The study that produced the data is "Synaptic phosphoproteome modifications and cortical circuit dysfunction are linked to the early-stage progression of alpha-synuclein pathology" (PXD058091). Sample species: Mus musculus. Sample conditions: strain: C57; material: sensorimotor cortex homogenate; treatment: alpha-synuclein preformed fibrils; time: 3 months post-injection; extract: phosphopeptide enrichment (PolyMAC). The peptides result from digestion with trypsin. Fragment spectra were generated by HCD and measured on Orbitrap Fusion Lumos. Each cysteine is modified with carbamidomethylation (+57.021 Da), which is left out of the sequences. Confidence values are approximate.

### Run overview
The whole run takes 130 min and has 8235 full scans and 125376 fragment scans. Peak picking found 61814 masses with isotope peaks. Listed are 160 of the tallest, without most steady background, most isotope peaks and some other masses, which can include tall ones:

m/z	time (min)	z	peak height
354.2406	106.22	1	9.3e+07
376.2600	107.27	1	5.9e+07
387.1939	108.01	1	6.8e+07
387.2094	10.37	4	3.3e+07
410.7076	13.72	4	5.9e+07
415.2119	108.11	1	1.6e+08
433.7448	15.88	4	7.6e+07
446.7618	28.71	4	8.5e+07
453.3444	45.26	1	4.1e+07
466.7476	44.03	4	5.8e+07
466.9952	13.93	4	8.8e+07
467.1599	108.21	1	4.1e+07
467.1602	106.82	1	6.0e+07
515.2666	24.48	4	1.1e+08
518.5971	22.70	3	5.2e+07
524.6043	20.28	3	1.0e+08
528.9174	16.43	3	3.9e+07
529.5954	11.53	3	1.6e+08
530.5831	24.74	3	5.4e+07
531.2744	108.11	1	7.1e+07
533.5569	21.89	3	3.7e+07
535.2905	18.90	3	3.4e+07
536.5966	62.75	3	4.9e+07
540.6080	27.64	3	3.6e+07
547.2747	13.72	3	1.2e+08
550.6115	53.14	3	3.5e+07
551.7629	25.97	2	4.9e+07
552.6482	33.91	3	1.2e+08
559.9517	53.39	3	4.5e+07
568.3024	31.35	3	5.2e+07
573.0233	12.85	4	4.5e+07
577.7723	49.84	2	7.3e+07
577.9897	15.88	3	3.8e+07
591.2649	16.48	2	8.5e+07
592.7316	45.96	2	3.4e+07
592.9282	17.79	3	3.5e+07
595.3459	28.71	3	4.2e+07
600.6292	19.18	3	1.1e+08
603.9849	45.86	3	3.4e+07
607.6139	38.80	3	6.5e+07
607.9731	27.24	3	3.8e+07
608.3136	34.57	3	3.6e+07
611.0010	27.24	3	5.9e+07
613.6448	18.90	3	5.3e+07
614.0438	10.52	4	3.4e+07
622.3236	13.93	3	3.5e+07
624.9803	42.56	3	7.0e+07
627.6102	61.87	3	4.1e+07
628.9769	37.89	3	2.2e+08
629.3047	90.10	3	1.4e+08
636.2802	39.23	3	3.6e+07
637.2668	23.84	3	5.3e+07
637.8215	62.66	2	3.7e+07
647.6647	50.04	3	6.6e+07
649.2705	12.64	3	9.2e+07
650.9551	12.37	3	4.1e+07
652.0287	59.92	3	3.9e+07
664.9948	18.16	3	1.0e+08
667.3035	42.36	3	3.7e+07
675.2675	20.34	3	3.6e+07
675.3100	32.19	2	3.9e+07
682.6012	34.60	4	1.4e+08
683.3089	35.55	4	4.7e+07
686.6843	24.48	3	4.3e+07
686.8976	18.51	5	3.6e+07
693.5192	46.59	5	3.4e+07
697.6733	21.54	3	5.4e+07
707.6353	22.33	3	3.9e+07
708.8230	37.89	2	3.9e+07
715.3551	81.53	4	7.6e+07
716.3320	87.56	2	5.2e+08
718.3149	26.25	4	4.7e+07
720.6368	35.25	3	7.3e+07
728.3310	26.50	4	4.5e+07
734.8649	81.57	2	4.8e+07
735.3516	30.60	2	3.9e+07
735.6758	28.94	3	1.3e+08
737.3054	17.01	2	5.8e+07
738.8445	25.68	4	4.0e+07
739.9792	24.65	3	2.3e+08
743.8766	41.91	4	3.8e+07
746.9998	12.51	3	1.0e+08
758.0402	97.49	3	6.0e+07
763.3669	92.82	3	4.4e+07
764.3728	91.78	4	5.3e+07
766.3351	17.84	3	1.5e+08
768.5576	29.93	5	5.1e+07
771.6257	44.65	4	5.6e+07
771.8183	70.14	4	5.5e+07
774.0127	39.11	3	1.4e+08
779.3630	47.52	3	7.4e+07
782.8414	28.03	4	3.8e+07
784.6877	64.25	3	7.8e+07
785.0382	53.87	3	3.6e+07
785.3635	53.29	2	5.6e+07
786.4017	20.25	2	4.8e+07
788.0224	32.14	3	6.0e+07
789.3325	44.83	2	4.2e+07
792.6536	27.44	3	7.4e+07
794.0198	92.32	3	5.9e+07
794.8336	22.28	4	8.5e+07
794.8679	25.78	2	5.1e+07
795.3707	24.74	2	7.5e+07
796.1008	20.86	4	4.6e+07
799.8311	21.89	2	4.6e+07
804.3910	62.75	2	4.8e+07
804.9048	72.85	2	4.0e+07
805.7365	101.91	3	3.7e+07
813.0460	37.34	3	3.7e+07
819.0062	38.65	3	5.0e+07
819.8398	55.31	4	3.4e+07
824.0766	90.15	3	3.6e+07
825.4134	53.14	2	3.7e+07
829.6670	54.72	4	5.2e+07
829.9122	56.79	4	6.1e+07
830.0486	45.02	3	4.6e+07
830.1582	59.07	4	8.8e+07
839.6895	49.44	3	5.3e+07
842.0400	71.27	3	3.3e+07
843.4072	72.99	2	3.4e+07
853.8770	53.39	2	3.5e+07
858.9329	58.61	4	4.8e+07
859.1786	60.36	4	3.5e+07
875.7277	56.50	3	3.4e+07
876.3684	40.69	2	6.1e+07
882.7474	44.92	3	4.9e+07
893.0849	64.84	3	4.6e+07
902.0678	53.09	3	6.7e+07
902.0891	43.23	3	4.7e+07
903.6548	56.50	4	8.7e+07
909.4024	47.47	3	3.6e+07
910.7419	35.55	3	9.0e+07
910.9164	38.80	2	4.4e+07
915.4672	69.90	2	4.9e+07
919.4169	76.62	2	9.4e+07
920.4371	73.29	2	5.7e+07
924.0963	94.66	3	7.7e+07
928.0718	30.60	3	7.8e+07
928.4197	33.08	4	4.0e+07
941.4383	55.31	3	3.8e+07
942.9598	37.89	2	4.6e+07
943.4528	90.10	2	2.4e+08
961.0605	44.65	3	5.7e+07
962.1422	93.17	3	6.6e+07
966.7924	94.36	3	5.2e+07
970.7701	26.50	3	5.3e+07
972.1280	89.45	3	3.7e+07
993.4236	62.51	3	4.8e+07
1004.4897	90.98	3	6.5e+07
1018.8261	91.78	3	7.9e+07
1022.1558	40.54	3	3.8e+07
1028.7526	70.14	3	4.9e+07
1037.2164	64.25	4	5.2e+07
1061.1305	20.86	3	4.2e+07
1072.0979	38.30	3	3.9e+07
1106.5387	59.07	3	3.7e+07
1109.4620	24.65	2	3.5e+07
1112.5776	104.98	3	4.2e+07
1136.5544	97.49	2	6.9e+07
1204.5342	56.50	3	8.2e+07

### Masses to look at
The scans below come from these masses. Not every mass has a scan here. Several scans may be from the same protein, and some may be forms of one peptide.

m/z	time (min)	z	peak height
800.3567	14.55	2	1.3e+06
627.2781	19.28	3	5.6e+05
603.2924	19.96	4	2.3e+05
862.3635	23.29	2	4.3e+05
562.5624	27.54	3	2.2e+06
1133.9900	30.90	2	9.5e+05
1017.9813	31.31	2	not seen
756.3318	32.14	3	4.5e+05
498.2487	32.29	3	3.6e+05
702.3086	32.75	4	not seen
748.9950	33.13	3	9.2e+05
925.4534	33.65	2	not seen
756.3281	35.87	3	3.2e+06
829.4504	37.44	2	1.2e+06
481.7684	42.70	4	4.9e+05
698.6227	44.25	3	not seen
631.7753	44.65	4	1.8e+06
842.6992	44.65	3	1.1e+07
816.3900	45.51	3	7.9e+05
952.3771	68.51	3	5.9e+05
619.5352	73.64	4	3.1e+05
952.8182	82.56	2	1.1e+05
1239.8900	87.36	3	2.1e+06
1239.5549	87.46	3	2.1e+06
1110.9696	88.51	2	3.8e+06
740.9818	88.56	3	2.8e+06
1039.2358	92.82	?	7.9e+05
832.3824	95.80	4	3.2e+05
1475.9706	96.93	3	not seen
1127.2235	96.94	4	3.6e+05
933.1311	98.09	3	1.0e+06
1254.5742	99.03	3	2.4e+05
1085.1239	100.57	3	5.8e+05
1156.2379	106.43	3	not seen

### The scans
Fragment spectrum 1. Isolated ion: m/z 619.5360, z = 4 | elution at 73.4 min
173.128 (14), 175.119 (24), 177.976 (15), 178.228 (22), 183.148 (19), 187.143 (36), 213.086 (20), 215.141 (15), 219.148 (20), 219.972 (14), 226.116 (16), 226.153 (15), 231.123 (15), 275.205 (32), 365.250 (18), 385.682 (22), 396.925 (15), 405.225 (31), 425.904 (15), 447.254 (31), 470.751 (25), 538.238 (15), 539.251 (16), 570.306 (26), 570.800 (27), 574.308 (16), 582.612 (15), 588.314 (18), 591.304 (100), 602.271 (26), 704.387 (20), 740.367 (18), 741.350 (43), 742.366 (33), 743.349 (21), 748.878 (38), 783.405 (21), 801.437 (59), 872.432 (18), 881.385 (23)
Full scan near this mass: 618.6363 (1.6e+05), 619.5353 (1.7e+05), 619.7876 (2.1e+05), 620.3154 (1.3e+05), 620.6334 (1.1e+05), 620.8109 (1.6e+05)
Peak assignments:
y1 175.119
y3 405.225
y4 591.304
y5 704.387
y6 801.437
y12++ 748.878
b2 215.141
b4 538.238
y12-NH3++ 740.367
b7-H3PO4 881.385
a2 187.143
Match: TIRS(+79.97)PYT(+79.97)PDEPKEPIWVMR
Posterior probability: 65%
Could also be: TIRS(+79.97)PY(+79.97)TPDEPKEPIWVMR 10%; T(+79.97)IRSPYT(+79.97)PDEPKEPIWVMR 5%; T(+79.97)IRS(+79.97)PYTPDEPKEPIWVMR 5%
Same sequence; the site is what is uncertain.
Source protein: Amyloid-beta A4 precursor protein-binding family A member 1 (Apba1, B2RUJ5)

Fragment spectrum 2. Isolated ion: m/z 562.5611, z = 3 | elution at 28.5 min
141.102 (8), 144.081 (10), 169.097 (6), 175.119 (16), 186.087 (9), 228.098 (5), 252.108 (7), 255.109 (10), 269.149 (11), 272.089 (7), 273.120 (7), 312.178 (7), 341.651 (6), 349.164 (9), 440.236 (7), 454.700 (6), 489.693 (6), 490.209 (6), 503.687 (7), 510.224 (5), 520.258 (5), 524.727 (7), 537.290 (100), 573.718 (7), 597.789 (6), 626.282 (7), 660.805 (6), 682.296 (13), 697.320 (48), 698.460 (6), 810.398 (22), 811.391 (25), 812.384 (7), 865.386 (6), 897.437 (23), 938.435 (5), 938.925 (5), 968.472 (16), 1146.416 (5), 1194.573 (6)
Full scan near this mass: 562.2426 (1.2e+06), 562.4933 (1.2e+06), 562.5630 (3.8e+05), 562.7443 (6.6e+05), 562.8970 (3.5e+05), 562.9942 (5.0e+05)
Peak assignments: nothing assigned
Match: no reliable match

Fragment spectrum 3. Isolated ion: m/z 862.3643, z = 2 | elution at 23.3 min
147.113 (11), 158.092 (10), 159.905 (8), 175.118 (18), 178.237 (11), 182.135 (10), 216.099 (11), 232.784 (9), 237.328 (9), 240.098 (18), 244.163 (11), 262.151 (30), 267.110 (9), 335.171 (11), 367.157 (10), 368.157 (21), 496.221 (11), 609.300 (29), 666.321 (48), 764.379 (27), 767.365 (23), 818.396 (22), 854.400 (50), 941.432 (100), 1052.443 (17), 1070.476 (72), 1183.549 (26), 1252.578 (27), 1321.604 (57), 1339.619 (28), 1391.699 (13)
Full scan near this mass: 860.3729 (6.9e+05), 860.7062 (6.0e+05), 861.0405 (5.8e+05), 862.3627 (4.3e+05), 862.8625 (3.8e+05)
Peak assignments:
y1 175.118
y2 262.151
y5 609.300
y6 666.321
y7 767.365
y8 854.400
y9 941.432
y10 1070.476
y11 1183.549
y1-NH3 158.092
y12-H3PO4 1252.578
y13-H3PO4 1339.619
SQ internal 216.099
Match: ASQSS(+79.97)LESSTGPSYSR
Posterior probability: 80%
Could also be: ASQS(+79.97)SLESSTGPSYSR 15%
Same sequence; the site is what is uncertain.
Source protein: Regulating synaptic membrane exocytosis protein 2 (Rims2, Q9EQZ7)

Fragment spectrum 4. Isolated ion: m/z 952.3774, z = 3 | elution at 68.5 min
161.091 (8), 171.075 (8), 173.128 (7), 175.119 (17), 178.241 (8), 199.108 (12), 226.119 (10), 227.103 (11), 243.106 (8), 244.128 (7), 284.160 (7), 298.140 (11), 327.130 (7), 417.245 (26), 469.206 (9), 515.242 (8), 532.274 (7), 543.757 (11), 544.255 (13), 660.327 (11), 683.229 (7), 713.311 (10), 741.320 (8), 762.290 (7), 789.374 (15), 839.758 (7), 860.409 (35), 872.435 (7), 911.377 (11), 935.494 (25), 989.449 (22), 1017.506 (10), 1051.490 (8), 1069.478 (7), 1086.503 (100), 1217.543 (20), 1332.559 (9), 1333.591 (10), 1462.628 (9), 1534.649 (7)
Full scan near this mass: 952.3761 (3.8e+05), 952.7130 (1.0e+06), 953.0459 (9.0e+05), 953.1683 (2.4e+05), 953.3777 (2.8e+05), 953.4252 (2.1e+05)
Peak assignments:
y1 175.119
y3 417.245
y4 532.274
y5 660.327
y6 789.374
y7 860.409
y8 989.449
y9 1086.503
y9++ 543.757
y10 1217.543
y11 1332.559
y4-NH3 515.242
y9-NH3 1069.478
PE-CO internal 199.108
PE internal 227.103
DK internal 244.128
PEA internal 298.140
y9++ M+1 544.255
Match: QS(+79.97)MSSQS(+79.97)LDKAAEDMPEAEQDLER
Posterior probability: 20%
Could also be: QS(+79.97)MSS(+79.97)QSLDKAAEDMPEAEQDLER 15%; QSMS(+79.97)SQS(+79.97)LDKAAEDMPEAEQDLER 15%; QSMSS(+79.97)QS(+79.97)LDKAAEDMPEAEQDLER 15%
Same sequence; the site is what is uncertain.
Source protein: Amyloid-beta A4 precursor protein-binding family A member 1 (Apba1, B2RUJ5), if the peptide is right

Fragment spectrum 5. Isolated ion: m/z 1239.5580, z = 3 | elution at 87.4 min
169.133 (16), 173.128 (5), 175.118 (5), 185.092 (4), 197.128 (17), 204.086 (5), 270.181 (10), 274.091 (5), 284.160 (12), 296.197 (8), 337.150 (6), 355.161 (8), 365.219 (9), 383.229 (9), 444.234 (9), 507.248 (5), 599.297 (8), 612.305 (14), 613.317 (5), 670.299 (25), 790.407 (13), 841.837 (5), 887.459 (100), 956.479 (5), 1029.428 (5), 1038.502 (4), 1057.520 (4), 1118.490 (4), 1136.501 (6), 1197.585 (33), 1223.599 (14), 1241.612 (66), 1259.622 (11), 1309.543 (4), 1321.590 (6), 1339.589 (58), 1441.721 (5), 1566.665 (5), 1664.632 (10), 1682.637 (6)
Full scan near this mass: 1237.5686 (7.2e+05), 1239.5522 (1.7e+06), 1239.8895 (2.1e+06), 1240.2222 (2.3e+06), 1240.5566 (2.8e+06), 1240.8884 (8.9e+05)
Peak assignments:
y1 175.118
y8 790.407
y9 887.459
y9++ 444.234
y13 1339.589
y13++ 670.299
b3 270.181
b6 613.317
b17 1682.637
y10-H3PO4 956.479
y11-H3PO4 1057.520
y13-H3PO4 1241.612
y13-H2O 1321.590
y15-H3PO4 1441.721
b11-H3PO4 1038.502
b17-H2O 1664.632
PV-CO internal 169.133
PS internal 185.092
PV internal 197.128
SPV internal 284.160
PVV internal 296.197
SPVV internal 383.229
Match: VGLVEDS(+79.97)PSTAGDGDDSPVVSLTVPSTS(+79.97)PPSSSGLSR
Posterior probability: 50%
Could also be: VGLVEDSPSTAGDGDDS(+79.97)PVVSLTVPSTS(+79.97)PPSSSGLSR 15%; VGLVEDSPS(+79.97)TAGDGDDSPVVSLTVPSTS(+79.97)PPSSSGLSR 15%
Same sequence; the site is what is uncertain.
Source protein: Phosphofurin acidic cluster sorting protein 1 (Pacs1, Q8K212), if the peptide is right

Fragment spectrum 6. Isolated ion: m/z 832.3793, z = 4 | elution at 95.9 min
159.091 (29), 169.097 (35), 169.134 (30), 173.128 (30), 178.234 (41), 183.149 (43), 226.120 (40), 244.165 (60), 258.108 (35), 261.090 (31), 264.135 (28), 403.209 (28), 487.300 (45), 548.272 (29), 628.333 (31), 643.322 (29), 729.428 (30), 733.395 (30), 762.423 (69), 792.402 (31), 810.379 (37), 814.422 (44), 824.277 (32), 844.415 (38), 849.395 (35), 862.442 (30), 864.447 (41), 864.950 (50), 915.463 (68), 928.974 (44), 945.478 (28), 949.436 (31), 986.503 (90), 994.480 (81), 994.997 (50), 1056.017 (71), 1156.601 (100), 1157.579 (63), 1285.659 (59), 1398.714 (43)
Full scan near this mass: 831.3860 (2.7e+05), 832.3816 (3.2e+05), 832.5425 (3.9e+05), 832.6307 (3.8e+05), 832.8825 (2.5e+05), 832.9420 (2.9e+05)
Peak assignments:
y4 487.300
y7 844.415
y8 915.463
y9 986.503
y11 1156.601
y12 1285.659
y12++ 643.322
y13 1398.714
y16++ 864.447
y17++ 928.974
y18++ 994.480
y16++ M+1 864.950
Match: ASQEPFS(+79.97)PAEDVMETDLLEGLAANQDRPSK picked at isotope +1
Posterior probability: 55%
Could also be: AS(+79.97)QEPFSPAEDVMETDLLEGLAANQDRPSK picked at isotope +1 30%
Same sequence; the site is what is uncertain.
Source protein: TP53-binding protein 1 (Tp53bp1, P70399)

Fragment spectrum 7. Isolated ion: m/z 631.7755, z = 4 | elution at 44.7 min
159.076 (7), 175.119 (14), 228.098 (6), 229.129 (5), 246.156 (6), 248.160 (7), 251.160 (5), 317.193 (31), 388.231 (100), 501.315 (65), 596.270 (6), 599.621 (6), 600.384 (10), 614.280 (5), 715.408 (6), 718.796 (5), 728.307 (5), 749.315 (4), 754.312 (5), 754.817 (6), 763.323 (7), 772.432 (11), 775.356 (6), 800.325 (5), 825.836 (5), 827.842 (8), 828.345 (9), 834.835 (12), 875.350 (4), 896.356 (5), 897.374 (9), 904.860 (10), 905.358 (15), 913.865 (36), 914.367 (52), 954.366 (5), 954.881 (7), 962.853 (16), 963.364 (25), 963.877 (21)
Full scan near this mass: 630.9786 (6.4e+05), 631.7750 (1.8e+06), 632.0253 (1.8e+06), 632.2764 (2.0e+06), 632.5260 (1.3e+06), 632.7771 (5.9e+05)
Peak assignments:
y1 175.119
y2 246.156
y3 317.193
y4 388.231
y5 501.315
y5++ 251.160
y6 600.384
y7 715.408
y8 772.432
b2 159.076
b18++ 962.853
y2-NH3 229.129
b3-H3PO4 228.098
b8-H3PO4 749.315
b15-H3PO4++ 763.323
b16-H3PO4++ 827.842
b18-H3PO4++ 913.865
b16-H3PO4++ M+1 828.345
b18-H3PO4++ M+1 914.367
b18++ M+1 963.364
Match: SAS(+79.97)TESGFHNHTDTAEGDVLAAAR
Posterior probability: 40%
Could also be: SASTES(+79.97)GFHNHTDTAEGDVLAAAR 25%; SAST(+79.97)ESGFHNHTDTAEGDVLAAAR 15%; S(+79.97)ASTESGFHNHTDTAEGDVLAAAR 5%
Same sequence; the site is what is uncertain.
Source protein: Amyloid-beta A4 precursor protein-binding family A member 1 (Apba1, B2RUJ5)

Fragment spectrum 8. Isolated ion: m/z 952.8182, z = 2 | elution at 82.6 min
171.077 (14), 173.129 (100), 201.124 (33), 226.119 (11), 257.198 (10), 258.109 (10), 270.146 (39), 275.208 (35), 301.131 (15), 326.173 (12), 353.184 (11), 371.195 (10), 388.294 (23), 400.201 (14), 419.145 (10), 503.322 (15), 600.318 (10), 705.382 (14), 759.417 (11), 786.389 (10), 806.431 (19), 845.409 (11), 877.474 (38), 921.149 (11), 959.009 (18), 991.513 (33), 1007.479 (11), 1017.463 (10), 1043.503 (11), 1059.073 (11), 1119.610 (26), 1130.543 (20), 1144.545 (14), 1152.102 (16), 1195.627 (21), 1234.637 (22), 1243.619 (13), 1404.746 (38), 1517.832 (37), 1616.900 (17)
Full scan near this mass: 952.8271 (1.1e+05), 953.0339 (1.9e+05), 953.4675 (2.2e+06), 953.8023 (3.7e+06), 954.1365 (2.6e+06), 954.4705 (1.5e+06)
Peak assignments: nothing assigned
Match: no confident match

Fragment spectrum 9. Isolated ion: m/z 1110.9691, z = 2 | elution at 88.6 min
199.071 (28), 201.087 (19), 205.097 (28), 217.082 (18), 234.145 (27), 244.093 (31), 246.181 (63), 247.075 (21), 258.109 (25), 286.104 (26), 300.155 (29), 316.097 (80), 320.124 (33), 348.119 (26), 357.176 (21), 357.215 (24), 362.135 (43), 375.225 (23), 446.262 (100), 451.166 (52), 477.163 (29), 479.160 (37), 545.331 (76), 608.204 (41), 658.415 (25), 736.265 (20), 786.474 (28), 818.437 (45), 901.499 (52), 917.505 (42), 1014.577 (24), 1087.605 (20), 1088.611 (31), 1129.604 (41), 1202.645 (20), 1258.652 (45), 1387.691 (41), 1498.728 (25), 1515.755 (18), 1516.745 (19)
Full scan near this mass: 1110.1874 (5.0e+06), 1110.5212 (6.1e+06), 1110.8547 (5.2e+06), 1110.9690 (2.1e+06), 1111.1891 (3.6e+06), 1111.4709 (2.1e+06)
Peak assignments:
y2 246.181
y3 375.225
y4 446.262
y5 545.331
y6 658.415
y7 786.474
y8 901.499
y9 1014.577
y10 1129.604
y11 1258.652
y12 1387.691
y13 1515.755
b2 247.075
y3-H2O 357.215
y13-NH3 1498.728
b3-H3PO4 316.097
b4-H3PO4 479.160
b5-H3PO4 608.204
b6-H3PO4 736.265
AE internal 201.087
DQ internal 244.093
EQ internal 258.109
VAE internal 300.155
IDQ internal 357.176
y13 M+1 1516.745
Match: MDS(+79.97)YEQEEDIDQIVAEVK
Posterior probability: 99%
Could also be: -
Source protein: Amyloid-beta A4 precursor protein-binding family A member 1 (Apba1, B2RUJ5)

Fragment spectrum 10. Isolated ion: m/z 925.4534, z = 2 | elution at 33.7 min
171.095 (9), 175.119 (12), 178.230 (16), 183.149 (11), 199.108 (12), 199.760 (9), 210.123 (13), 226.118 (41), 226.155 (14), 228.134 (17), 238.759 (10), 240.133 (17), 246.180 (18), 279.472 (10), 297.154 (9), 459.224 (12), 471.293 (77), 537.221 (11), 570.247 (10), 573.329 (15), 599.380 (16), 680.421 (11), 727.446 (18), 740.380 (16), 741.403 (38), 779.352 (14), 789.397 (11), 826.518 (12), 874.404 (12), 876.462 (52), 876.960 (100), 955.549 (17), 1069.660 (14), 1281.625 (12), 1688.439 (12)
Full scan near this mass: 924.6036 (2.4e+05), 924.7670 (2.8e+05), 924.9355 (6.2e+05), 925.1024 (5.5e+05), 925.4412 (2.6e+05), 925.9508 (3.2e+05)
Peak assignments: nothing assigned
Match: unidentified

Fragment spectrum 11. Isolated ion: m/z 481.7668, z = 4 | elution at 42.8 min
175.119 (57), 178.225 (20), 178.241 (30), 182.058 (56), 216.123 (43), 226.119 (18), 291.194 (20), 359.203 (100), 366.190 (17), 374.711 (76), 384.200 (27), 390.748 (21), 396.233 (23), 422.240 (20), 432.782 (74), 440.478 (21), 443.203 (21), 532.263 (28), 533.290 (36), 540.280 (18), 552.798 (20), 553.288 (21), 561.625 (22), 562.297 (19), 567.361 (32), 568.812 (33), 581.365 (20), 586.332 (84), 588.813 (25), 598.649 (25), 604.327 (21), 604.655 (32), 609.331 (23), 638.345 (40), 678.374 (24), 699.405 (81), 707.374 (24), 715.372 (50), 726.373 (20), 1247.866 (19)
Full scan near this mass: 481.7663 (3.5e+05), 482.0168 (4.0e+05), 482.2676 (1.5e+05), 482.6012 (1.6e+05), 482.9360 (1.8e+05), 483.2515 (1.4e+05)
Peak assignments:
y1 175.119
y3 359.203
y5 586.332
y6 715.372
y7++ 422.240
y9++ 552.798
y10++ 609.331
y14+++ 561.625
y15+++ 604.327
b6 707.374
y12-NH3++ 726.373
b5-NH3 553.288
Match: IKVDNHLFNKENLPSR
Posterior probability: 99%
Could also be: -
Source protein: Phosphatidylinositol 5-phosphate 4-kinase type-2 beta (Pip4k2b, Q80XI4)

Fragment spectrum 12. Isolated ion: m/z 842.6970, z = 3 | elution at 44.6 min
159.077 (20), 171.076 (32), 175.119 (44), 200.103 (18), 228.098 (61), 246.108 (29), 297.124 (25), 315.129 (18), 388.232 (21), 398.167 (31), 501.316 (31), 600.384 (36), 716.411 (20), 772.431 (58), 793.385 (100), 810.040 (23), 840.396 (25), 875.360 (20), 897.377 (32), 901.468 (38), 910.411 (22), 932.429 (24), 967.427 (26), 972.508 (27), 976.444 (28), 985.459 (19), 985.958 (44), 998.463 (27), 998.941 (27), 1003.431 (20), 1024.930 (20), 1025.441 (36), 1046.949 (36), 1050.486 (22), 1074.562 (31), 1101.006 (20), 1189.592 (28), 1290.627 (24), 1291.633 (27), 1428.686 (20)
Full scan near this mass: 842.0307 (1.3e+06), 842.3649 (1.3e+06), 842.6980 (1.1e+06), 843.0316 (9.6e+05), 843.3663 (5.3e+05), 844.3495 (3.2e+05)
Peak assignments:
y1 175.119
y4 388.232
y5 501.316
y6 600.384
y8 772.431
y9 901.468
y10 972.508
y19++ 1025.441
b2 159.077
b3 246.108
y19-H3PO4++ 976.444
b3-H2O 228.098
Match: SASTESGFHN(+0.98)HT(+79.97)DTAEGDVLAAAR picked at isotope +1
Posterior probability: 50%
Could also be: SASTESGFHNHT(+79.97)DTAEGDVLAAAR picked at isotope +2 25%; SASTESGFHNHTDT(+79.97)AEGDVLAAAR picked at isotope +2 10%
Source protein: Amyloid-beta A4 precursor protein-binding family A member 1 (Apba1, B2RUJ5)

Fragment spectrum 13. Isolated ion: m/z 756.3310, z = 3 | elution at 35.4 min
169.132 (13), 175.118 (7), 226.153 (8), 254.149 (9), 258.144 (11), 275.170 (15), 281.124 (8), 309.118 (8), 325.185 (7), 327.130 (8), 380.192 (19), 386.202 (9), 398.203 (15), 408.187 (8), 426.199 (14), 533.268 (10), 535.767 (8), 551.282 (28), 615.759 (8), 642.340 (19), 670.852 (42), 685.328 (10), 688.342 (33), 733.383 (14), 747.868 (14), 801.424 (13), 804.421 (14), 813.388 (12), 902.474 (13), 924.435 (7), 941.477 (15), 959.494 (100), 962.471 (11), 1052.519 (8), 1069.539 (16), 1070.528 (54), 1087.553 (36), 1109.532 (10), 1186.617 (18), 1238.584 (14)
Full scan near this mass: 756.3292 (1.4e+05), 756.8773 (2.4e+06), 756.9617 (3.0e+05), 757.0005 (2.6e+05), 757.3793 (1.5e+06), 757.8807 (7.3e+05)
Peak assignments:
y1 175.118
y5 533.268
y7 733.383
y8 804.421
Match: RQSS(+79.97)VTSQS(+79.97)QDVASLSSPSR
Posterior probability: 10%
Could also be: RQS(+79.97)SVTSQS(+79.97)QDVASLSSPSR 5%; RQSSVTS(+79.97)QS(+79.97)QDVASLSSPSR 5%; RQSSVT(+79.97)SQS(+79.97)QDVASLSSPSR 5%
Same sequence; the site is what is uncertain.
Source protein: Calcium-transporting ATPase (Atp2b2, S4R1C4), if the peptide is right
Likely also present: GDGPVQGTIHFEQK/2 at m/z 756.88, with y2 275.170, b4 327.130, b5 426.199, y4 551.282, y5 688.342, y6 801.424, y7 902.474, y8 959.494, b10 962.471, y9 1087.553, b11 1109.532, y10 1186.617, b12 1238.584

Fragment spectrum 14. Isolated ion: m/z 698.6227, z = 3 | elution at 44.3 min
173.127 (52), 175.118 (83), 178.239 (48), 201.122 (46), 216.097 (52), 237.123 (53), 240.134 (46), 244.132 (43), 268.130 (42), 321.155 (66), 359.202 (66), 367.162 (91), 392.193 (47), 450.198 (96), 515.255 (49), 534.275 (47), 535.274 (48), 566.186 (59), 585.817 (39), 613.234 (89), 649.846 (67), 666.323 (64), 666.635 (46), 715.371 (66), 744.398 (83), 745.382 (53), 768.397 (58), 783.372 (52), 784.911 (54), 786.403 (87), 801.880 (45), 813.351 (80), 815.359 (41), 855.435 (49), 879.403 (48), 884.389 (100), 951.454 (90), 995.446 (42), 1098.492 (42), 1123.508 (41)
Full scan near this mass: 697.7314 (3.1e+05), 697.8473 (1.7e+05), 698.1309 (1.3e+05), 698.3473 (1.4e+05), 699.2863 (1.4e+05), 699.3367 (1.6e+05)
Peak assignments:
y1 175.118
y3 359.202
y5 613.234
y7 813.351
y8 884.389
y10 1098.492
y15++ 815.359
b5 566.186
y5-H3PO4 515.255
y7-H3PO4 715.371
b4-H3PO4 367.162
Match: (-17.03)-QS(+79.97)SVTSQSQDVASLSS(+79.97)PSR
Posterior probability: 25%
Could also be: (-17.03)-QSS(+79.97)VTSQSQDVASLSS(+79.97)PSR 20%; (-17.03)-QSSVTSQS(+79.97)QDVASLSS(+79.97)PSR 10%; (-17.03)-QS(+79.97)SVTSQSQDVASLS(+79.97)SPSR 5%
Same sequence; the site is what is uncertain.
Source protein: Calcium-transporting ATPase (Atp2b2, S4R1C4), if the peptide is right

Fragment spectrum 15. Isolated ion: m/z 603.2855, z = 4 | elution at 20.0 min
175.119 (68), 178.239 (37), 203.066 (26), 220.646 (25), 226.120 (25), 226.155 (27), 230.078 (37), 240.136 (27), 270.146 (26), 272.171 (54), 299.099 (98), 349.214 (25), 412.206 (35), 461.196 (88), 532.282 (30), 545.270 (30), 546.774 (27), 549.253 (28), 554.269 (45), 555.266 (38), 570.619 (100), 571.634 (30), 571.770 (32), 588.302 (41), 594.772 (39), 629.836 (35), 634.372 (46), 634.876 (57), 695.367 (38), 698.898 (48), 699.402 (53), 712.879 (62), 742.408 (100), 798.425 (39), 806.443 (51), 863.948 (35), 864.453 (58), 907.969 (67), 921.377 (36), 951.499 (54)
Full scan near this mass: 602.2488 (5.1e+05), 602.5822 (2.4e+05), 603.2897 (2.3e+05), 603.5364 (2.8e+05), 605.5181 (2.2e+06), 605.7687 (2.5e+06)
Peak assignments:
y5 634.372
y12++ 698.898
y13++ 742.408
y14++ 806.443
y15++ 863.948
b2 230.078
b3-H2O 299.099
y12++ M+1 699.402
y15++ M+1 864.453
Match: NDSLSS(+79.97)DQSESVRPPPPRPHK
Posterior probability: 35%
Could also be: NDS(+79.97)LSSDQSESVRPPPPRPHK 35%; NDSLS(+79.97)SDQSESVRPPPPRPHK 15%
Same sequence; the site is what is uncertain.
Source protein: Regulating synaptic membrane exocytosis protein 2 (Rims2, Q9EQZ7)

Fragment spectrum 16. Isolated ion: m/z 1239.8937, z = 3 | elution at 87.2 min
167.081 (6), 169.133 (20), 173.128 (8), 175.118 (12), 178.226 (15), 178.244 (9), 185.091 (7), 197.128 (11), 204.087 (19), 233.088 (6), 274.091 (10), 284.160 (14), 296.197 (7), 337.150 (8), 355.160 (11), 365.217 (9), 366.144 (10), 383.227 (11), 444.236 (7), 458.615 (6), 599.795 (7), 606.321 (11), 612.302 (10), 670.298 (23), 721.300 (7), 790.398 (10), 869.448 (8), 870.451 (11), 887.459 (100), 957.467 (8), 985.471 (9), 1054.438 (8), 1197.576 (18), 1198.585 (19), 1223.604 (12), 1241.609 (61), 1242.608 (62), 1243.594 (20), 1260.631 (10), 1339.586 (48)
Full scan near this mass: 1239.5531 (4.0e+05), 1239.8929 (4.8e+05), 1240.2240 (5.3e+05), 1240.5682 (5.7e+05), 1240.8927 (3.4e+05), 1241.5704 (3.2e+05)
Peak assignments:
y1 175.118
y6 606.321
y8 790.398
y9 887.459
y9++ 444.236
y10 1054.438
y13 1339.586
y13++ 670.298
y9-H2O 869.448
y13-H3PO4 1241.609
PS-H2O internal 167.081
PV-CO internal 169.133
PS internal 185.091
PV internal 197.128
SPV internal 284.160
PVV internal 296.197
SPVV internal 383.227
y9-H2O M+1 870.451
y13-H3PO4 M+1 1242.608
Match: VGLVEDS(+79.97)PSTAGDGDDSPVVSLTVPSTS(+79.97)PPSSSGLSR picked at isotope +1
Posterior probability: 20%
Could also be: VGLVEDSPSTAGDGDDS(+79.97)PVVSLTVPSTS(+79.97)PPSSSGLSR picked at isotope +1 20%; VGLVEDSPSTAGDGDDSPVVS(+79.97)LTVPSTS(+79.97)PPSSSGLSR picked at isotope +1 5%
Same sequence; the site is what is uncertain.
Source protein: Phosphofurin acidic cluster sorting protein 1 (Pacs1, Q8K212), if the peptide is right

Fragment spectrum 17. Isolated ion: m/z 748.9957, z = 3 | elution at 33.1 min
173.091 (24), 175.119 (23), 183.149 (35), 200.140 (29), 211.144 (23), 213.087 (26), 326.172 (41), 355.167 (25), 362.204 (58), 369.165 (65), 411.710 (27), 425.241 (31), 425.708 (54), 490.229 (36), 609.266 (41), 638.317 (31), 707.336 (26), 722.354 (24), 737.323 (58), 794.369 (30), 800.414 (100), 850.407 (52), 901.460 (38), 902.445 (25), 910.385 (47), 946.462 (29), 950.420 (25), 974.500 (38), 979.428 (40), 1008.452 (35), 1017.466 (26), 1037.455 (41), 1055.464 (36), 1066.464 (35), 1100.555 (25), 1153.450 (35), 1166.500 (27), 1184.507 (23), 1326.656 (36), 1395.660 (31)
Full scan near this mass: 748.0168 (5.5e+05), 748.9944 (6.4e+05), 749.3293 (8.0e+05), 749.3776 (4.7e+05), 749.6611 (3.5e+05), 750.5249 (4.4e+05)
Peak assignments:
y3 362.204
y5 638.317
y10 1153.450
b2 211.144
b3 326.172
b7 722.354
b8 850.407
b8++ 425.708
y3-NH3++ 173.091
y6-H3PO4 707.336
y7-H3PO4 794.369
y10-H3PO4 1055.464
y11-H3PO4 1184.507
y19-H3PO4++ 1017.466
b9-NH3 946.462
a2 183.149
PD internal 213.087
PDSTHA internal 609.266
Match: IPDSTHAQLESSSSS(+79.97)FESQK
Posterior probability: 70%
Could also be: IPDSTHAQLESSSS(+79.97)SFESQK 15%; IPDSTHAQLESSS(+79.97)SSFESQK 10%
Same sequence; the site is what is uncertain.
Source protein: Regulating synaptic membrane exocytosis protein 2 (Rims2, Q9EQZ7)

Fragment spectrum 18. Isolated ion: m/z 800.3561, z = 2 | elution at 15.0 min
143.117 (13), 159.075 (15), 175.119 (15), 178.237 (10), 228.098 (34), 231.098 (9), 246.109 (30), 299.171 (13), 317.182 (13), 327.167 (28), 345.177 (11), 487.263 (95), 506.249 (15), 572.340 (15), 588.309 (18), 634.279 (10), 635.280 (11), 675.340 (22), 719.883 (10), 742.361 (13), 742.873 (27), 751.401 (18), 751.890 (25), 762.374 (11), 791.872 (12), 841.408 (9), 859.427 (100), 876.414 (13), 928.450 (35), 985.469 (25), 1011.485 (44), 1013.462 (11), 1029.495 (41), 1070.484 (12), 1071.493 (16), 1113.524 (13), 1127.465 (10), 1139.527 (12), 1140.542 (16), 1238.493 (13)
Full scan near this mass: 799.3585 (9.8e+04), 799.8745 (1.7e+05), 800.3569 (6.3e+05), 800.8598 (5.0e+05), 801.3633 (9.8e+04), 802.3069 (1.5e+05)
Peak assignments:
y1 175.119
y5 487.263
y6 588.309
y7 675.340
y8 762.374
y9 859.427
y11 1127.465
b2 159.075
b3 246.109
b4 345.177
y9-H2O 841.408
y10-H3PO4 928.450
y11-H3PO4 1029.495
y12-NH3 1238.493
b3-H2O 228.098
b4-H2O 327.167
a4 317.182
Match: TGSVQTS(+79.97)PSSTPGTGR
Posterior probability: 99%
Could also be: -
Source protein: Regulating synaptic membrane exocytosis protein 2 (Rims2, Q9EQZ7)

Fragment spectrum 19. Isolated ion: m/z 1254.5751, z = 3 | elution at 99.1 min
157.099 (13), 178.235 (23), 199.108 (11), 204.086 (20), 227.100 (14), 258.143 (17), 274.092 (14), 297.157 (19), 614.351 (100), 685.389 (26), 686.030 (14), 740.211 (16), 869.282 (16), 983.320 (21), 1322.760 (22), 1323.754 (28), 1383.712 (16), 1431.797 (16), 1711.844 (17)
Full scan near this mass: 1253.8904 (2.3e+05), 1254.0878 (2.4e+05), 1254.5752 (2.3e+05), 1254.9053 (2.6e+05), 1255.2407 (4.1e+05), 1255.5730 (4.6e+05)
Peak assignments:
y5 614.351
y6 685.389
y13 1322.760
b6 740.211
b7 869.282
b8 983.320
y2-NH3 258.143
VG internal 157.099
y13 M+1 1323.754
Match: ARDS(+79.97)DDENGPDDEDAVASAVGCLGPLSGLLAPELQK
Posterior probability: 40%
Could also be: ARDSDDENGPDDEDAVAS(+79.97)AVGCLGPLSGLLAPELQK 20%
Same sequence; the site is what is uncertain.
Source protein: TBC1 domain family member 30 (Tbc1d30, Q69ZT9), if the peptide is right

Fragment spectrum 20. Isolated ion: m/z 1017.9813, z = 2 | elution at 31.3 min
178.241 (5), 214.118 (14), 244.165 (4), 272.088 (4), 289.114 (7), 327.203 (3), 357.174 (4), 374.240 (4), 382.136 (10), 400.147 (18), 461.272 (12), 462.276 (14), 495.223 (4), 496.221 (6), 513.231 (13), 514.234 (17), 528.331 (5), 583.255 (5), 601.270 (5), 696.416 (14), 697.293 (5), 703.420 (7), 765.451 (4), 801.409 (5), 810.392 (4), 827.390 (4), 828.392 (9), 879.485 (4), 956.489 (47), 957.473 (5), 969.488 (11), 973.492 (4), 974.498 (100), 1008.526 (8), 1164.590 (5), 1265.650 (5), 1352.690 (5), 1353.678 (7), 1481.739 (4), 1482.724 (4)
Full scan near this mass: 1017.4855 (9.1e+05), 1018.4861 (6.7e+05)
Peak assignments:
y2 244.165
y5 528.331
y7 696.416
b2 214.118
b3 327.203
y9-H3PO4 879.485
y10-H3PO4 1008.526
y13-H3PO4 1265.650
y14-H3PO4 1352.690
y15-H3PO4 1481.739
Match: VNLEESTGVENS(+79.97)PAGARPK
Posterior probability: 99%
Could also be: -
Source protein: Sec1 family domain-containing protein 1 (Scfd1, Q8BRF7)

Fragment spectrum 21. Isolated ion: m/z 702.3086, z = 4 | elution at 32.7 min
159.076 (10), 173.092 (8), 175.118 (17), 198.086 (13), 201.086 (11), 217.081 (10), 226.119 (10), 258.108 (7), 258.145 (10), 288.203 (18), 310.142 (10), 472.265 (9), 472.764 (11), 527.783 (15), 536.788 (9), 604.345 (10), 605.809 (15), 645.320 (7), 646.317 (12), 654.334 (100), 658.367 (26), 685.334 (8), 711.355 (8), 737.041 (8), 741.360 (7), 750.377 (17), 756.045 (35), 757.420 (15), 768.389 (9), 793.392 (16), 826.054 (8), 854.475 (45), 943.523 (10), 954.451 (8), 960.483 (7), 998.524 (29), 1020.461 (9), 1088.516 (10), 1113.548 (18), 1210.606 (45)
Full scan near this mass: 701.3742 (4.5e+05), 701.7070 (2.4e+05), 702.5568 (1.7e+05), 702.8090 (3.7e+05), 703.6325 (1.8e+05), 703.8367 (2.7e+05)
Peak assignments: nothing assigned
Match: no confident match

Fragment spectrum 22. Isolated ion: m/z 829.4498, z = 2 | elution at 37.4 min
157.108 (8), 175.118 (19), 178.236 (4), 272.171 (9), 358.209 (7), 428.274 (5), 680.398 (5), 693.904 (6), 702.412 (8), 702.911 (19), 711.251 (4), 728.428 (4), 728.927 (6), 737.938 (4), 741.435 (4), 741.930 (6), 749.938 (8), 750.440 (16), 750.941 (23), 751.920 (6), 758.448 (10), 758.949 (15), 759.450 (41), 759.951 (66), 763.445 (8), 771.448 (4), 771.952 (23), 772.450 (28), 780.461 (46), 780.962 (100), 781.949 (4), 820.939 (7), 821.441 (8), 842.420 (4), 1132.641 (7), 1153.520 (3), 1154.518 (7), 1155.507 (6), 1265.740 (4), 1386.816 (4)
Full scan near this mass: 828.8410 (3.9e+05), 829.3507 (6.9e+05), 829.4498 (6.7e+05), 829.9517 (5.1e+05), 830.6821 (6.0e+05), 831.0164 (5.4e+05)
Peak assignments:
y1 175.118
y2 272.171
y3 428.274
y1-H2O 157.108
p-NH3++ 820.939
p-NH3++ M+1 821.441
Match: GSVGAEAPGRPPGPRPR
Posterior probability: 55%
Could also be: -

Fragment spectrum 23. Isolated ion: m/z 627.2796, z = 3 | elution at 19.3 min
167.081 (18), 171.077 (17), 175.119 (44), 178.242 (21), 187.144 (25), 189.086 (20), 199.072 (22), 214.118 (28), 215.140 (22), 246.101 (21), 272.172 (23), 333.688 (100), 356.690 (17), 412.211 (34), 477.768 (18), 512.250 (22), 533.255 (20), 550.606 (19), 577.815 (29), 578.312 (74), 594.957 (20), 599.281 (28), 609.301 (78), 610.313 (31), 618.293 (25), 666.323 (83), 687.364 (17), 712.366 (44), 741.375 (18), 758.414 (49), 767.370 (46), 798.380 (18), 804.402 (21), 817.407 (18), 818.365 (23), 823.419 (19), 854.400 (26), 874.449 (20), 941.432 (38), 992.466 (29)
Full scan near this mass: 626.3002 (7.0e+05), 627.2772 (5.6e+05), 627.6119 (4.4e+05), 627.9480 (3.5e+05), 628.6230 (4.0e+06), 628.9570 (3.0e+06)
Peak assignments:
y1 175.119
y4 512.250
y5 609.301
y6 666.323
y7 767.370
y8 854.400
y9 941.432
b6-H3PO4 599.281
b7-H3PO4 712.366
b7-H3PO4++ 356.690
Match: RASQSS(+79.97)LESSTGPSYSR
Posterior probability: 40%
Could also be: RASQS(+79.97)SLESSTGPSYSR 35%; RAS(+79.97)QSSLESSTGPSYSR 25%
Same sequence; the site is what is uncertain.
Source protein: Regulating synaptic membrane exocytosis protein 2 (Rims2, Q9EQZ7)

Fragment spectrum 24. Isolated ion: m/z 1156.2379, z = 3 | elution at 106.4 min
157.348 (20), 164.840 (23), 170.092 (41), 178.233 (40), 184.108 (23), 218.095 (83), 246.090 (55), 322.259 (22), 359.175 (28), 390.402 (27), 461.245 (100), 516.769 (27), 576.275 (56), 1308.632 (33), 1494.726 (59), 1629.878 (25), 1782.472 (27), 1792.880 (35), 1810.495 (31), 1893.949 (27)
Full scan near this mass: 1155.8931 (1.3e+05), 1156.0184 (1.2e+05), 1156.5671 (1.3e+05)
Peak assignments:
y4 461.245
y5 576.275
y10++ 516.769
y12 1308.632
y14 1494.726
y18 1792.880
b2 246.090
b3 359.175
a2 218.095
Match: NMITGTSQADCAVLIVAAGVGEFEAGISKN(+0.98)GQTR
Posterior probability: 60%
Could also be: -
Source protein: Elongation factor 1-alpha 1 (Eef1a1, P10126) (or a close relative), if the peptide is right

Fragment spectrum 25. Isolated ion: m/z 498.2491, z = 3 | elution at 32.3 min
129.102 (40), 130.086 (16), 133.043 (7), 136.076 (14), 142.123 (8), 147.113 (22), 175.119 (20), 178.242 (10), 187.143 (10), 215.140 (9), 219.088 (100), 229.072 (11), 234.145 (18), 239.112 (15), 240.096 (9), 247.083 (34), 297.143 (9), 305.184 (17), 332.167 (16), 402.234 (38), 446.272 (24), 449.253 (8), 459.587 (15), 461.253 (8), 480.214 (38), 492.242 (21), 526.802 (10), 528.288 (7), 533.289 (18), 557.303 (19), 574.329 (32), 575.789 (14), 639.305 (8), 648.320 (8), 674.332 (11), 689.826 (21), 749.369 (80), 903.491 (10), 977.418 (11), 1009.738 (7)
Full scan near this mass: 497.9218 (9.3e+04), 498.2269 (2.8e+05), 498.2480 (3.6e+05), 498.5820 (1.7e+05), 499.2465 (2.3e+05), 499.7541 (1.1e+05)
Peak assignments: nothing assigned
Match: unassigned

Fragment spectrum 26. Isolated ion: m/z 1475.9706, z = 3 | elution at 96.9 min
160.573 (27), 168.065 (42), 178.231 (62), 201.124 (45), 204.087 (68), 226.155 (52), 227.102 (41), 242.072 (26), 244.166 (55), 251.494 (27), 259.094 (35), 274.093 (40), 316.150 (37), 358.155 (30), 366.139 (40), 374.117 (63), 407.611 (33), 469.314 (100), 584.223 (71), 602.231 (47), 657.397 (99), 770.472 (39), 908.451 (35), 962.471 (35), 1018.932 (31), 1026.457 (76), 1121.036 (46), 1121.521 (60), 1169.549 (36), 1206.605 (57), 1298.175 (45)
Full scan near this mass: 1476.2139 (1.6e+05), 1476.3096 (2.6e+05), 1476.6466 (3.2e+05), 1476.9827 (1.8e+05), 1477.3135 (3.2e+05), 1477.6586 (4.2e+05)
Peak assignments:
y2 244.166
y4 469.314
y6 657.397
y7 770.472
y16++ 908.451
b3 358.155
b5 602.231
y2-H2O 226.155
y21-H3PO4++ 1121.036
b5-H2O 584.223
a2 201.124
DSL internal 316.150
EED internal 374.117
Match: EVEEDLDELYDSLEMYNPS(+79.97)DSGPEMEETESILSTPKPK
Posterior probability: 30%
Could also be: EVEEDLDELYDSLEMYNPSDS(+79.97)GPEMEETESILSTPKPK 20%
Same sequence; the site is what is uncertain.
Source protein: Phosphofurin acidic cluster sorting protein 1 (Pacs1, Q8K212), if the peptide is right

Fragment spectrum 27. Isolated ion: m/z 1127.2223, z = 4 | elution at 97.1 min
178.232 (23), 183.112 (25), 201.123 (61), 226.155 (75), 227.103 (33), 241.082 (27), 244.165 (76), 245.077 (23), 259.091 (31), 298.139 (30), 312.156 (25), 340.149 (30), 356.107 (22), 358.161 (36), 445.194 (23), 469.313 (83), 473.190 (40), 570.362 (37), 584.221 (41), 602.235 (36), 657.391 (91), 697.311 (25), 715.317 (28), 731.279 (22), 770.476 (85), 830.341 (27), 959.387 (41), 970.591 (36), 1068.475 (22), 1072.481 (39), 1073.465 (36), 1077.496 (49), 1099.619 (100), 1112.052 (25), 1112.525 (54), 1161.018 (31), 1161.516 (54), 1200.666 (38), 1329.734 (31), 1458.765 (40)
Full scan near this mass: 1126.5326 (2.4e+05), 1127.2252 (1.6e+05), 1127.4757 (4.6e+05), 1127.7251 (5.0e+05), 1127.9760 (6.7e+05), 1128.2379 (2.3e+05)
Peak assignments:
y2 244.165
y4 469.313
y5 570.362
y6 657.391
y7 770.476
y9 970.591
y10 1099.619
y11 1200.666
y12 1329.734
y13 1458.765
b3 358.161
b5 602.235
b6 715.317
b7 830.341
b8 959.387
b9 1072.481
y2-H2O 226.155
y21-H3PO4++ 1161.018
b3-H2O 340.149
b5-H2O 584.221
b6-H2O 697.311
a2 201.123
PE internal 227.103
EE-H2O internal 241.082
ED internal 245.077
EE internal 259.091
DSLE internal 445.194
VEED internal 473.190
y21-H3PO4++ M+1 1161.516
Match: EVEEDLDELYDSLEMYNPS(+79.97)DS(+79.97)GPEMEETESILSTPKPK
Posterior probability: 60%
Could also be: EVEEDLDELYDS(+79.97)LEMYNPSDS(+79.97)GPEMEETESILSTPKPK 5%; EVEEDLDELYDS(+79.97)LEMYNPS(+79.97)DSGPEMEETESILSTPKPK 5%
Same sequence; the site is what is uncertain.
Source protein: Phosphofurin acidic cluster sorting protein 1 (Pacs1, Q8K212), if the peptide is right

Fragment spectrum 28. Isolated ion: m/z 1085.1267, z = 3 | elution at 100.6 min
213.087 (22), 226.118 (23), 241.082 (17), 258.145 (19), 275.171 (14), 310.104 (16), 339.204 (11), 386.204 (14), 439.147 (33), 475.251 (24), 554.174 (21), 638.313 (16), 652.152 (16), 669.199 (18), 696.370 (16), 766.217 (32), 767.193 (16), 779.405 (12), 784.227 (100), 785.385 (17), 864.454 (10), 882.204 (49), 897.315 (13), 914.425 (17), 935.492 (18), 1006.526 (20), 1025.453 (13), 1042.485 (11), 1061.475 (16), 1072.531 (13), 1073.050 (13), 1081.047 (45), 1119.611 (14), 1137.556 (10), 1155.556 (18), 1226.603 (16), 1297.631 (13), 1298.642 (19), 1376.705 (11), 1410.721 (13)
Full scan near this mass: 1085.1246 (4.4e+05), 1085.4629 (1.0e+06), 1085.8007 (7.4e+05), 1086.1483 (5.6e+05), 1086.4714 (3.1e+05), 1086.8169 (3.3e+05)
Peak assignments:
y2 275.171
y4 475.251
y5 638.313
y6 785.385
y7 914.425
y8 1042.485
y9 1155.556
y10 1226.603
y11 1297.631
y12 1410.721
y19++ 1081.047
y2-NH3 258.145
y3-H2O 386.204
y8-NH3 1025.453
y9-H2O 1137.556
y19-NH3++ 1072.531
b2-H3PO4 241.082
b5-H3PO4 652.152
b7-H3PO4 882.204
PQ internal 226.118
IPQ internal 339.204
y11 M+1 1298.642
Match: (+42.01)-S(+79.97)ES(+79.97)EDDDIPQLSSHTLAALQEFYAEQK
Posterior probability: 99%
Could also be: -
Source protein: EEF1A lysine methyltransferase 1 (Eef1akmt1, Q9CY45)

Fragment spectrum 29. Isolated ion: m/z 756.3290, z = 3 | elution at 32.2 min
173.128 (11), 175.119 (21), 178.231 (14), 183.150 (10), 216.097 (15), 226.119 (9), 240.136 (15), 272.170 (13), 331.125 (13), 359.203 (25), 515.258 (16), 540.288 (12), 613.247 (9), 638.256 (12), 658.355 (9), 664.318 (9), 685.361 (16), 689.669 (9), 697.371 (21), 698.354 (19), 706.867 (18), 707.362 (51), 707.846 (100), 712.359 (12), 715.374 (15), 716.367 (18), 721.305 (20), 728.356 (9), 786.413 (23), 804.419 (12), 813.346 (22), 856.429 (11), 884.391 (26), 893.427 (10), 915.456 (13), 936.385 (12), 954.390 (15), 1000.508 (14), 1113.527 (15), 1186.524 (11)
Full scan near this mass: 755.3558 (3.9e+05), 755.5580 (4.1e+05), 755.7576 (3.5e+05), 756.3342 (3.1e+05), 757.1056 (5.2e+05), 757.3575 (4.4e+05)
Peak assignments:
y1 175.119
y3 359.203
y7 813.346
y8 884.391
b5 638.256
b8 954.390
y5-H3PO4 515.258
y7-H3PO4 715.374
y8-H3PO4 786.413
y10-H3PO4 1000.508
b5-H3PO4 540.288
b6-H2O 721.305
b7-H3PO4 728.356
b8-H3PO4 856.429
b8-H2O 936.385
b11-H3PO4 1186.524
SQD internal 331.125
Match: RQS(+79.97)SVTSQSQDVASLSS(+79.97)PSR
Posterior probability: 45%
Could also be: RQSS(+79.97)VTSQSQDVASLSS(+79.97)PSR 30%; RQS(+79.97)SVTSQSQDVASLS(+79.97)SPSR 10%; RQSS(+79.97)VTSQSQDVASLS(+79.97)SPSR 10%
Same sequence; the site is what is uncertain.
Source protein: Calcium-transporting ATPase (Atp2b2, S4R1C4)

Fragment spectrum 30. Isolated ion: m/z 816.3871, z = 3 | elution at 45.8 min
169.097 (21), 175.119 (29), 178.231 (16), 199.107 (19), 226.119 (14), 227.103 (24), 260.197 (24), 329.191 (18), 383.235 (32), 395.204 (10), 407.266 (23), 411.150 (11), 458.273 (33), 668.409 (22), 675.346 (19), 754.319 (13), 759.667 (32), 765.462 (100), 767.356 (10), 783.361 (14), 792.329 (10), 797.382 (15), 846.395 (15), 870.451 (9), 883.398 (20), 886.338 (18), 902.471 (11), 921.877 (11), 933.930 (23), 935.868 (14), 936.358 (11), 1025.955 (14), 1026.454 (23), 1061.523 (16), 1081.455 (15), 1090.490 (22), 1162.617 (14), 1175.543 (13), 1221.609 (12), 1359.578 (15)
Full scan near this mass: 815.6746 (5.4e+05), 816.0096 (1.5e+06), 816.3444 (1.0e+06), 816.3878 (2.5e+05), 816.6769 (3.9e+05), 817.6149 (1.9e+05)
Peak assignments:
y1 175.119
y4 458.273
y6 668.409
y7 765.462
y7++ 383.235
b11 1175.543
b13-H3PO4 1359.578
Match: AETTEKDAVTEDS(+79.97)PQPPLPSVR
Posterior probability: 85%
Could also be: -
Source protein: TP53-binding protein 1 (Tp53bp1, P70399)

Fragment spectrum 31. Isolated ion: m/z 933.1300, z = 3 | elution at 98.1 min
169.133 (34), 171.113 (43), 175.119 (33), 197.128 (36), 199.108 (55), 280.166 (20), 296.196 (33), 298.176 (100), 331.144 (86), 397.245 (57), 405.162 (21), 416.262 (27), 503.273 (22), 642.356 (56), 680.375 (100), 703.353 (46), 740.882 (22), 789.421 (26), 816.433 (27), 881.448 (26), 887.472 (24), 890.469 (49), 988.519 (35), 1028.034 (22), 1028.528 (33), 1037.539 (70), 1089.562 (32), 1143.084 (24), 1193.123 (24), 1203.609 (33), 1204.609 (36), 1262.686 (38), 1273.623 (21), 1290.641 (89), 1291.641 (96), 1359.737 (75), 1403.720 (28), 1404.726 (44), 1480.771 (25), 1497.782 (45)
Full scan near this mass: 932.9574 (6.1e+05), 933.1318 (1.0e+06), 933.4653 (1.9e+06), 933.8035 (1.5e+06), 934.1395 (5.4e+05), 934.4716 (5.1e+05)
Peak assignments:
y1 175.119
y4 416.262
y6 642.356
y7 789.421
y8 890.469
y9 1037.539
y11 1262.686
y12 1359.737
y12++ 680.375
b2 199.108
b3 298.176
b4 397.245
y23-NH3++ 1291.641
b3-H2O 280.166
a2 171.113
PV-CO internal 169.133
PV internal 197.128
PVV internal 296.196
Match: TPVVMVDEILSSS(+79.97)PPKFTFPEAGLR
Posterior probability: 55%
Could also be: TPVVMVDEILS(+79.97)SSPPKFTFPEAGLR 25%; TPVVMVDEILSS(+79.97)SPPKFTFPEAGLR 10%
Same sequence; the site is what is uncertain.
Source protein: Sodium/potassium/calcium exchanger 4 (Slc24a4, Q8CGQ8)
Likely also present: AVCMLSNTTAIAEAWAR/2 at m/z 932.96, with b3 331.144, y4 503.273, y6 703.353, y7 816.433, y8 887.472, y9 988.519, y10 1089.562, y11 1203.609, y12 1290.641, y13 1403.720

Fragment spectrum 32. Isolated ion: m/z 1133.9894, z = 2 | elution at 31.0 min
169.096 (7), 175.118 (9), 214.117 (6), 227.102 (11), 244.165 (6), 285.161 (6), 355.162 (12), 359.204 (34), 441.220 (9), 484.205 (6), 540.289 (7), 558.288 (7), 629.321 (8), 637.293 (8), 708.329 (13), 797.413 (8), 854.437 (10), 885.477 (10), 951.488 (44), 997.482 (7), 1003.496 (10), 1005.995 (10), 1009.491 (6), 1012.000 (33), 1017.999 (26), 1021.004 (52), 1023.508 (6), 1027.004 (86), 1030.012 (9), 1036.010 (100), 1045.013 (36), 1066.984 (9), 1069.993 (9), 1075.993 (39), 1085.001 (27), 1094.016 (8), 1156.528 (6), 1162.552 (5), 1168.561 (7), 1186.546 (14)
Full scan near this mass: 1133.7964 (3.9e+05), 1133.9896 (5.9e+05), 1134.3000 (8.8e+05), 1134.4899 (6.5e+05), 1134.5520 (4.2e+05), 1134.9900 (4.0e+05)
Peak assignments:
y1 175.118
y3 359.204
b2 285.161
y9-H3PO4 885.477
b4-H3PO4 441.220
b5-H3PO4 540.289
b11-H3PO4 1186.546
p-H3PO4++ 1085.001
Match: RQSS(+79.97)VTSQSQDVASLSS(+79.97)PSR
Posterior probability: 30%
Could also be: RQS(+79.97)SVTSQSQDVASLSS(+79.97)PSR 15%; RQSS(+79.97)VTSQSQDVAS(+79.97)LSSPSR 10%; RQSS(+79.97)VTSQSQDVASLS(+79.97)SPSR 5%
Same sequence; the site is what is uncertain.
Source protein: Calcium-transporting ATPase (Atp2b2, S4R1C4), if the peptide is right

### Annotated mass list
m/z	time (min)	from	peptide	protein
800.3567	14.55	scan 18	TGSVQTS(+79.97)PSSTPGTGR	Rims2
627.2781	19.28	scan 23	RASQSS(+79.97)LESSTGPSYSR (site uncertain)	Rims2
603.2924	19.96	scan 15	NDSLSS(+79.97)DQSESVRPPPPRPHK (site uncertain)	Rims2
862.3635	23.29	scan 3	ASQSS(+79.97)LESSTGPSYSR (site uncertain)	Rims2
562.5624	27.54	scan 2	not assigned	-
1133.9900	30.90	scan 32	RQSS(+79.97)VTSQSQDVASLSS(+79.97)PSR (only a guess)	Atp2b2, if the peptide is right
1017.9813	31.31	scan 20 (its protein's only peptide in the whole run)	VNLEESTGVENS(+79.97)PAGARPK	Scfd1 (rests on one peptide)
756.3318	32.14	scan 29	RQS(+79.97)SVTSQSQDVASLSS(+79.97)PSR (site uncertain)	Atp2b2
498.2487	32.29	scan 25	not assigned	-
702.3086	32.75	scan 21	not assigned	-
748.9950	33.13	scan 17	IPDSTHAQLESSSSS(+79.97)FESQK (site uncertain)	Rims2
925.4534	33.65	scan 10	not assigned	-
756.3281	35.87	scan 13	RQSS(+79.97)VTSQS(+79.97)QDVASLSSPSR (only a guess)	Atp2b2, if the peptide is right
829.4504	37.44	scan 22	GSVGAEAPGRPPGPRPR (uncertain)	-
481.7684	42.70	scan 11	IKVDNHLFNKENLPSR	Pip4k2b
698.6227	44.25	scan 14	(-17.03)-QS(+79.97)SVTSQSQDVASLSS(+79.97)PSR (only a guess)	Atp2b2, if the peptide is right
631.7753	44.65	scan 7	SAS(+79.97)TESGFHNHTDTAEGDVLAAAR (site uncertain)	Apba1
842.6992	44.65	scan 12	SASTESGFHN(+0.98)HT(+79.97)DTAEGDVLAAAR picked at isotope +1 (modification uncertain)	Apba1
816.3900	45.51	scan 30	AETTEKDAVTEDS(+79.97)PQPPLPSVR	Tp53bp1
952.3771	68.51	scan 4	QS(+79.97)MSSQS(+79.97)LDKAAEDMPEAEQDLER (only a guess)	Apba1, if the peptide is right
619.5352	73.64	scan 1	TIRS(+79.97)PYT(+79.97)PDEPKEPIWVMR (site uncertain)	Apba1
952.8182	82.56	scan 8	not assigned	-
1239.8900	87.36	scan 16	VGLVEDS(+79.97)PSTAGDGDDSPVVSLTVPSTS(+79.97)PPSSSGLSR picked at isotope +1 (only a guess)	Pacs1, if the peptide is right
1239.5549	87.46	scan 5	VGLVEDS(+79.97)PSTAGDGDDSPVVSLTVPSTS(+79.97)PPSSSGLSR (uncertain)	Pacs1, if the peptide is right
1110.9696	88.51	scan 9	MDS(+79.97)YEQEEDIDQIVAEVK	Apba1
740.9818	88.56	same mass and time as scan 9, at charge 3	MDS(+79.97)YEQEEDIDQIVAEVK	Apba1
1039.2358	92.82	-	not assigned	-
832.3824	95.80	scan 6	ASQEPFS(+79.97)PAEDVMETDLLEGLAANQDRPSK picked at isotope +1 (site uncertain)	Tp53bp1
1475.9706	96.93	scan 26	EVEEDLDELYDSLEMYNPS(+79.97)DSGPEMEETESILSTPKPK (only a guess)	Pacs1, if the peptide is right
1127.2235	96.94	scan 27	EVEEDLDELYDSLEMYNPS(+79.97)DS(+79.97)GPEMEETESILSTPKPK (uncertain)	Pacs1, if the peptide is right
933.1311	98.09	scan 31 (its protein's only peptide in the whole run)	TPVVMVDEILSSS(+79.97)PPKFTFPEAGLR (site uncertain)	Slc24a4 (rests on one peptide)
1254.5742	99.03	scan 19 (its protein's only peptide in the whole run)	ARDS(+79.97)DDENGPDDEDAVASAVGCLGPLSGLLAPELQK (only a guess)	Tbc1d30, if the peptide is right (rests on one peptide)
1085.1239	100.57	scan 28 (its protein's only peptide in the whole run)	(+42.01)-S(+79.97)ES(+79.97)EDDDIPQLSSHTLAALQEFYAEQK	Eef1akmt1 (rests on one peptide)
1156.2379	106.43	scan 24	NMITGTSQADCAVLIVAAGVGEFEAGISKN(+0.98)GQTR (uncertain)	Eef1a1 (or a close relative), if the peptide is right

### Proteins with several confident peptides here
- Scans 1, 7, 9 and 12: 3 peptides of Amyloid-beta A4 precursor protein-binding family A member 1 (Apba1, B2RUJ5). These scans cover residues 82-105, 265-282 and 369-387 of its 842 residues. Scan 4 may belong here too.
- Scans 3, 15, 17, 18 and 23: 5 peptides of Regulating synaptic membrane exocytosis protein 2 (Rims2, Q9EQZ7). These scans cover residues 520-540, 771-790, 1089-1104 and 1513-1529 of its 1530 residues.
- Scans 6 and 30: 2 peptides of TP53-binding protein 1 (Tp53bp1, P70399). These scans cover residues 810-831 and 1109-1138 of its 1969 residues.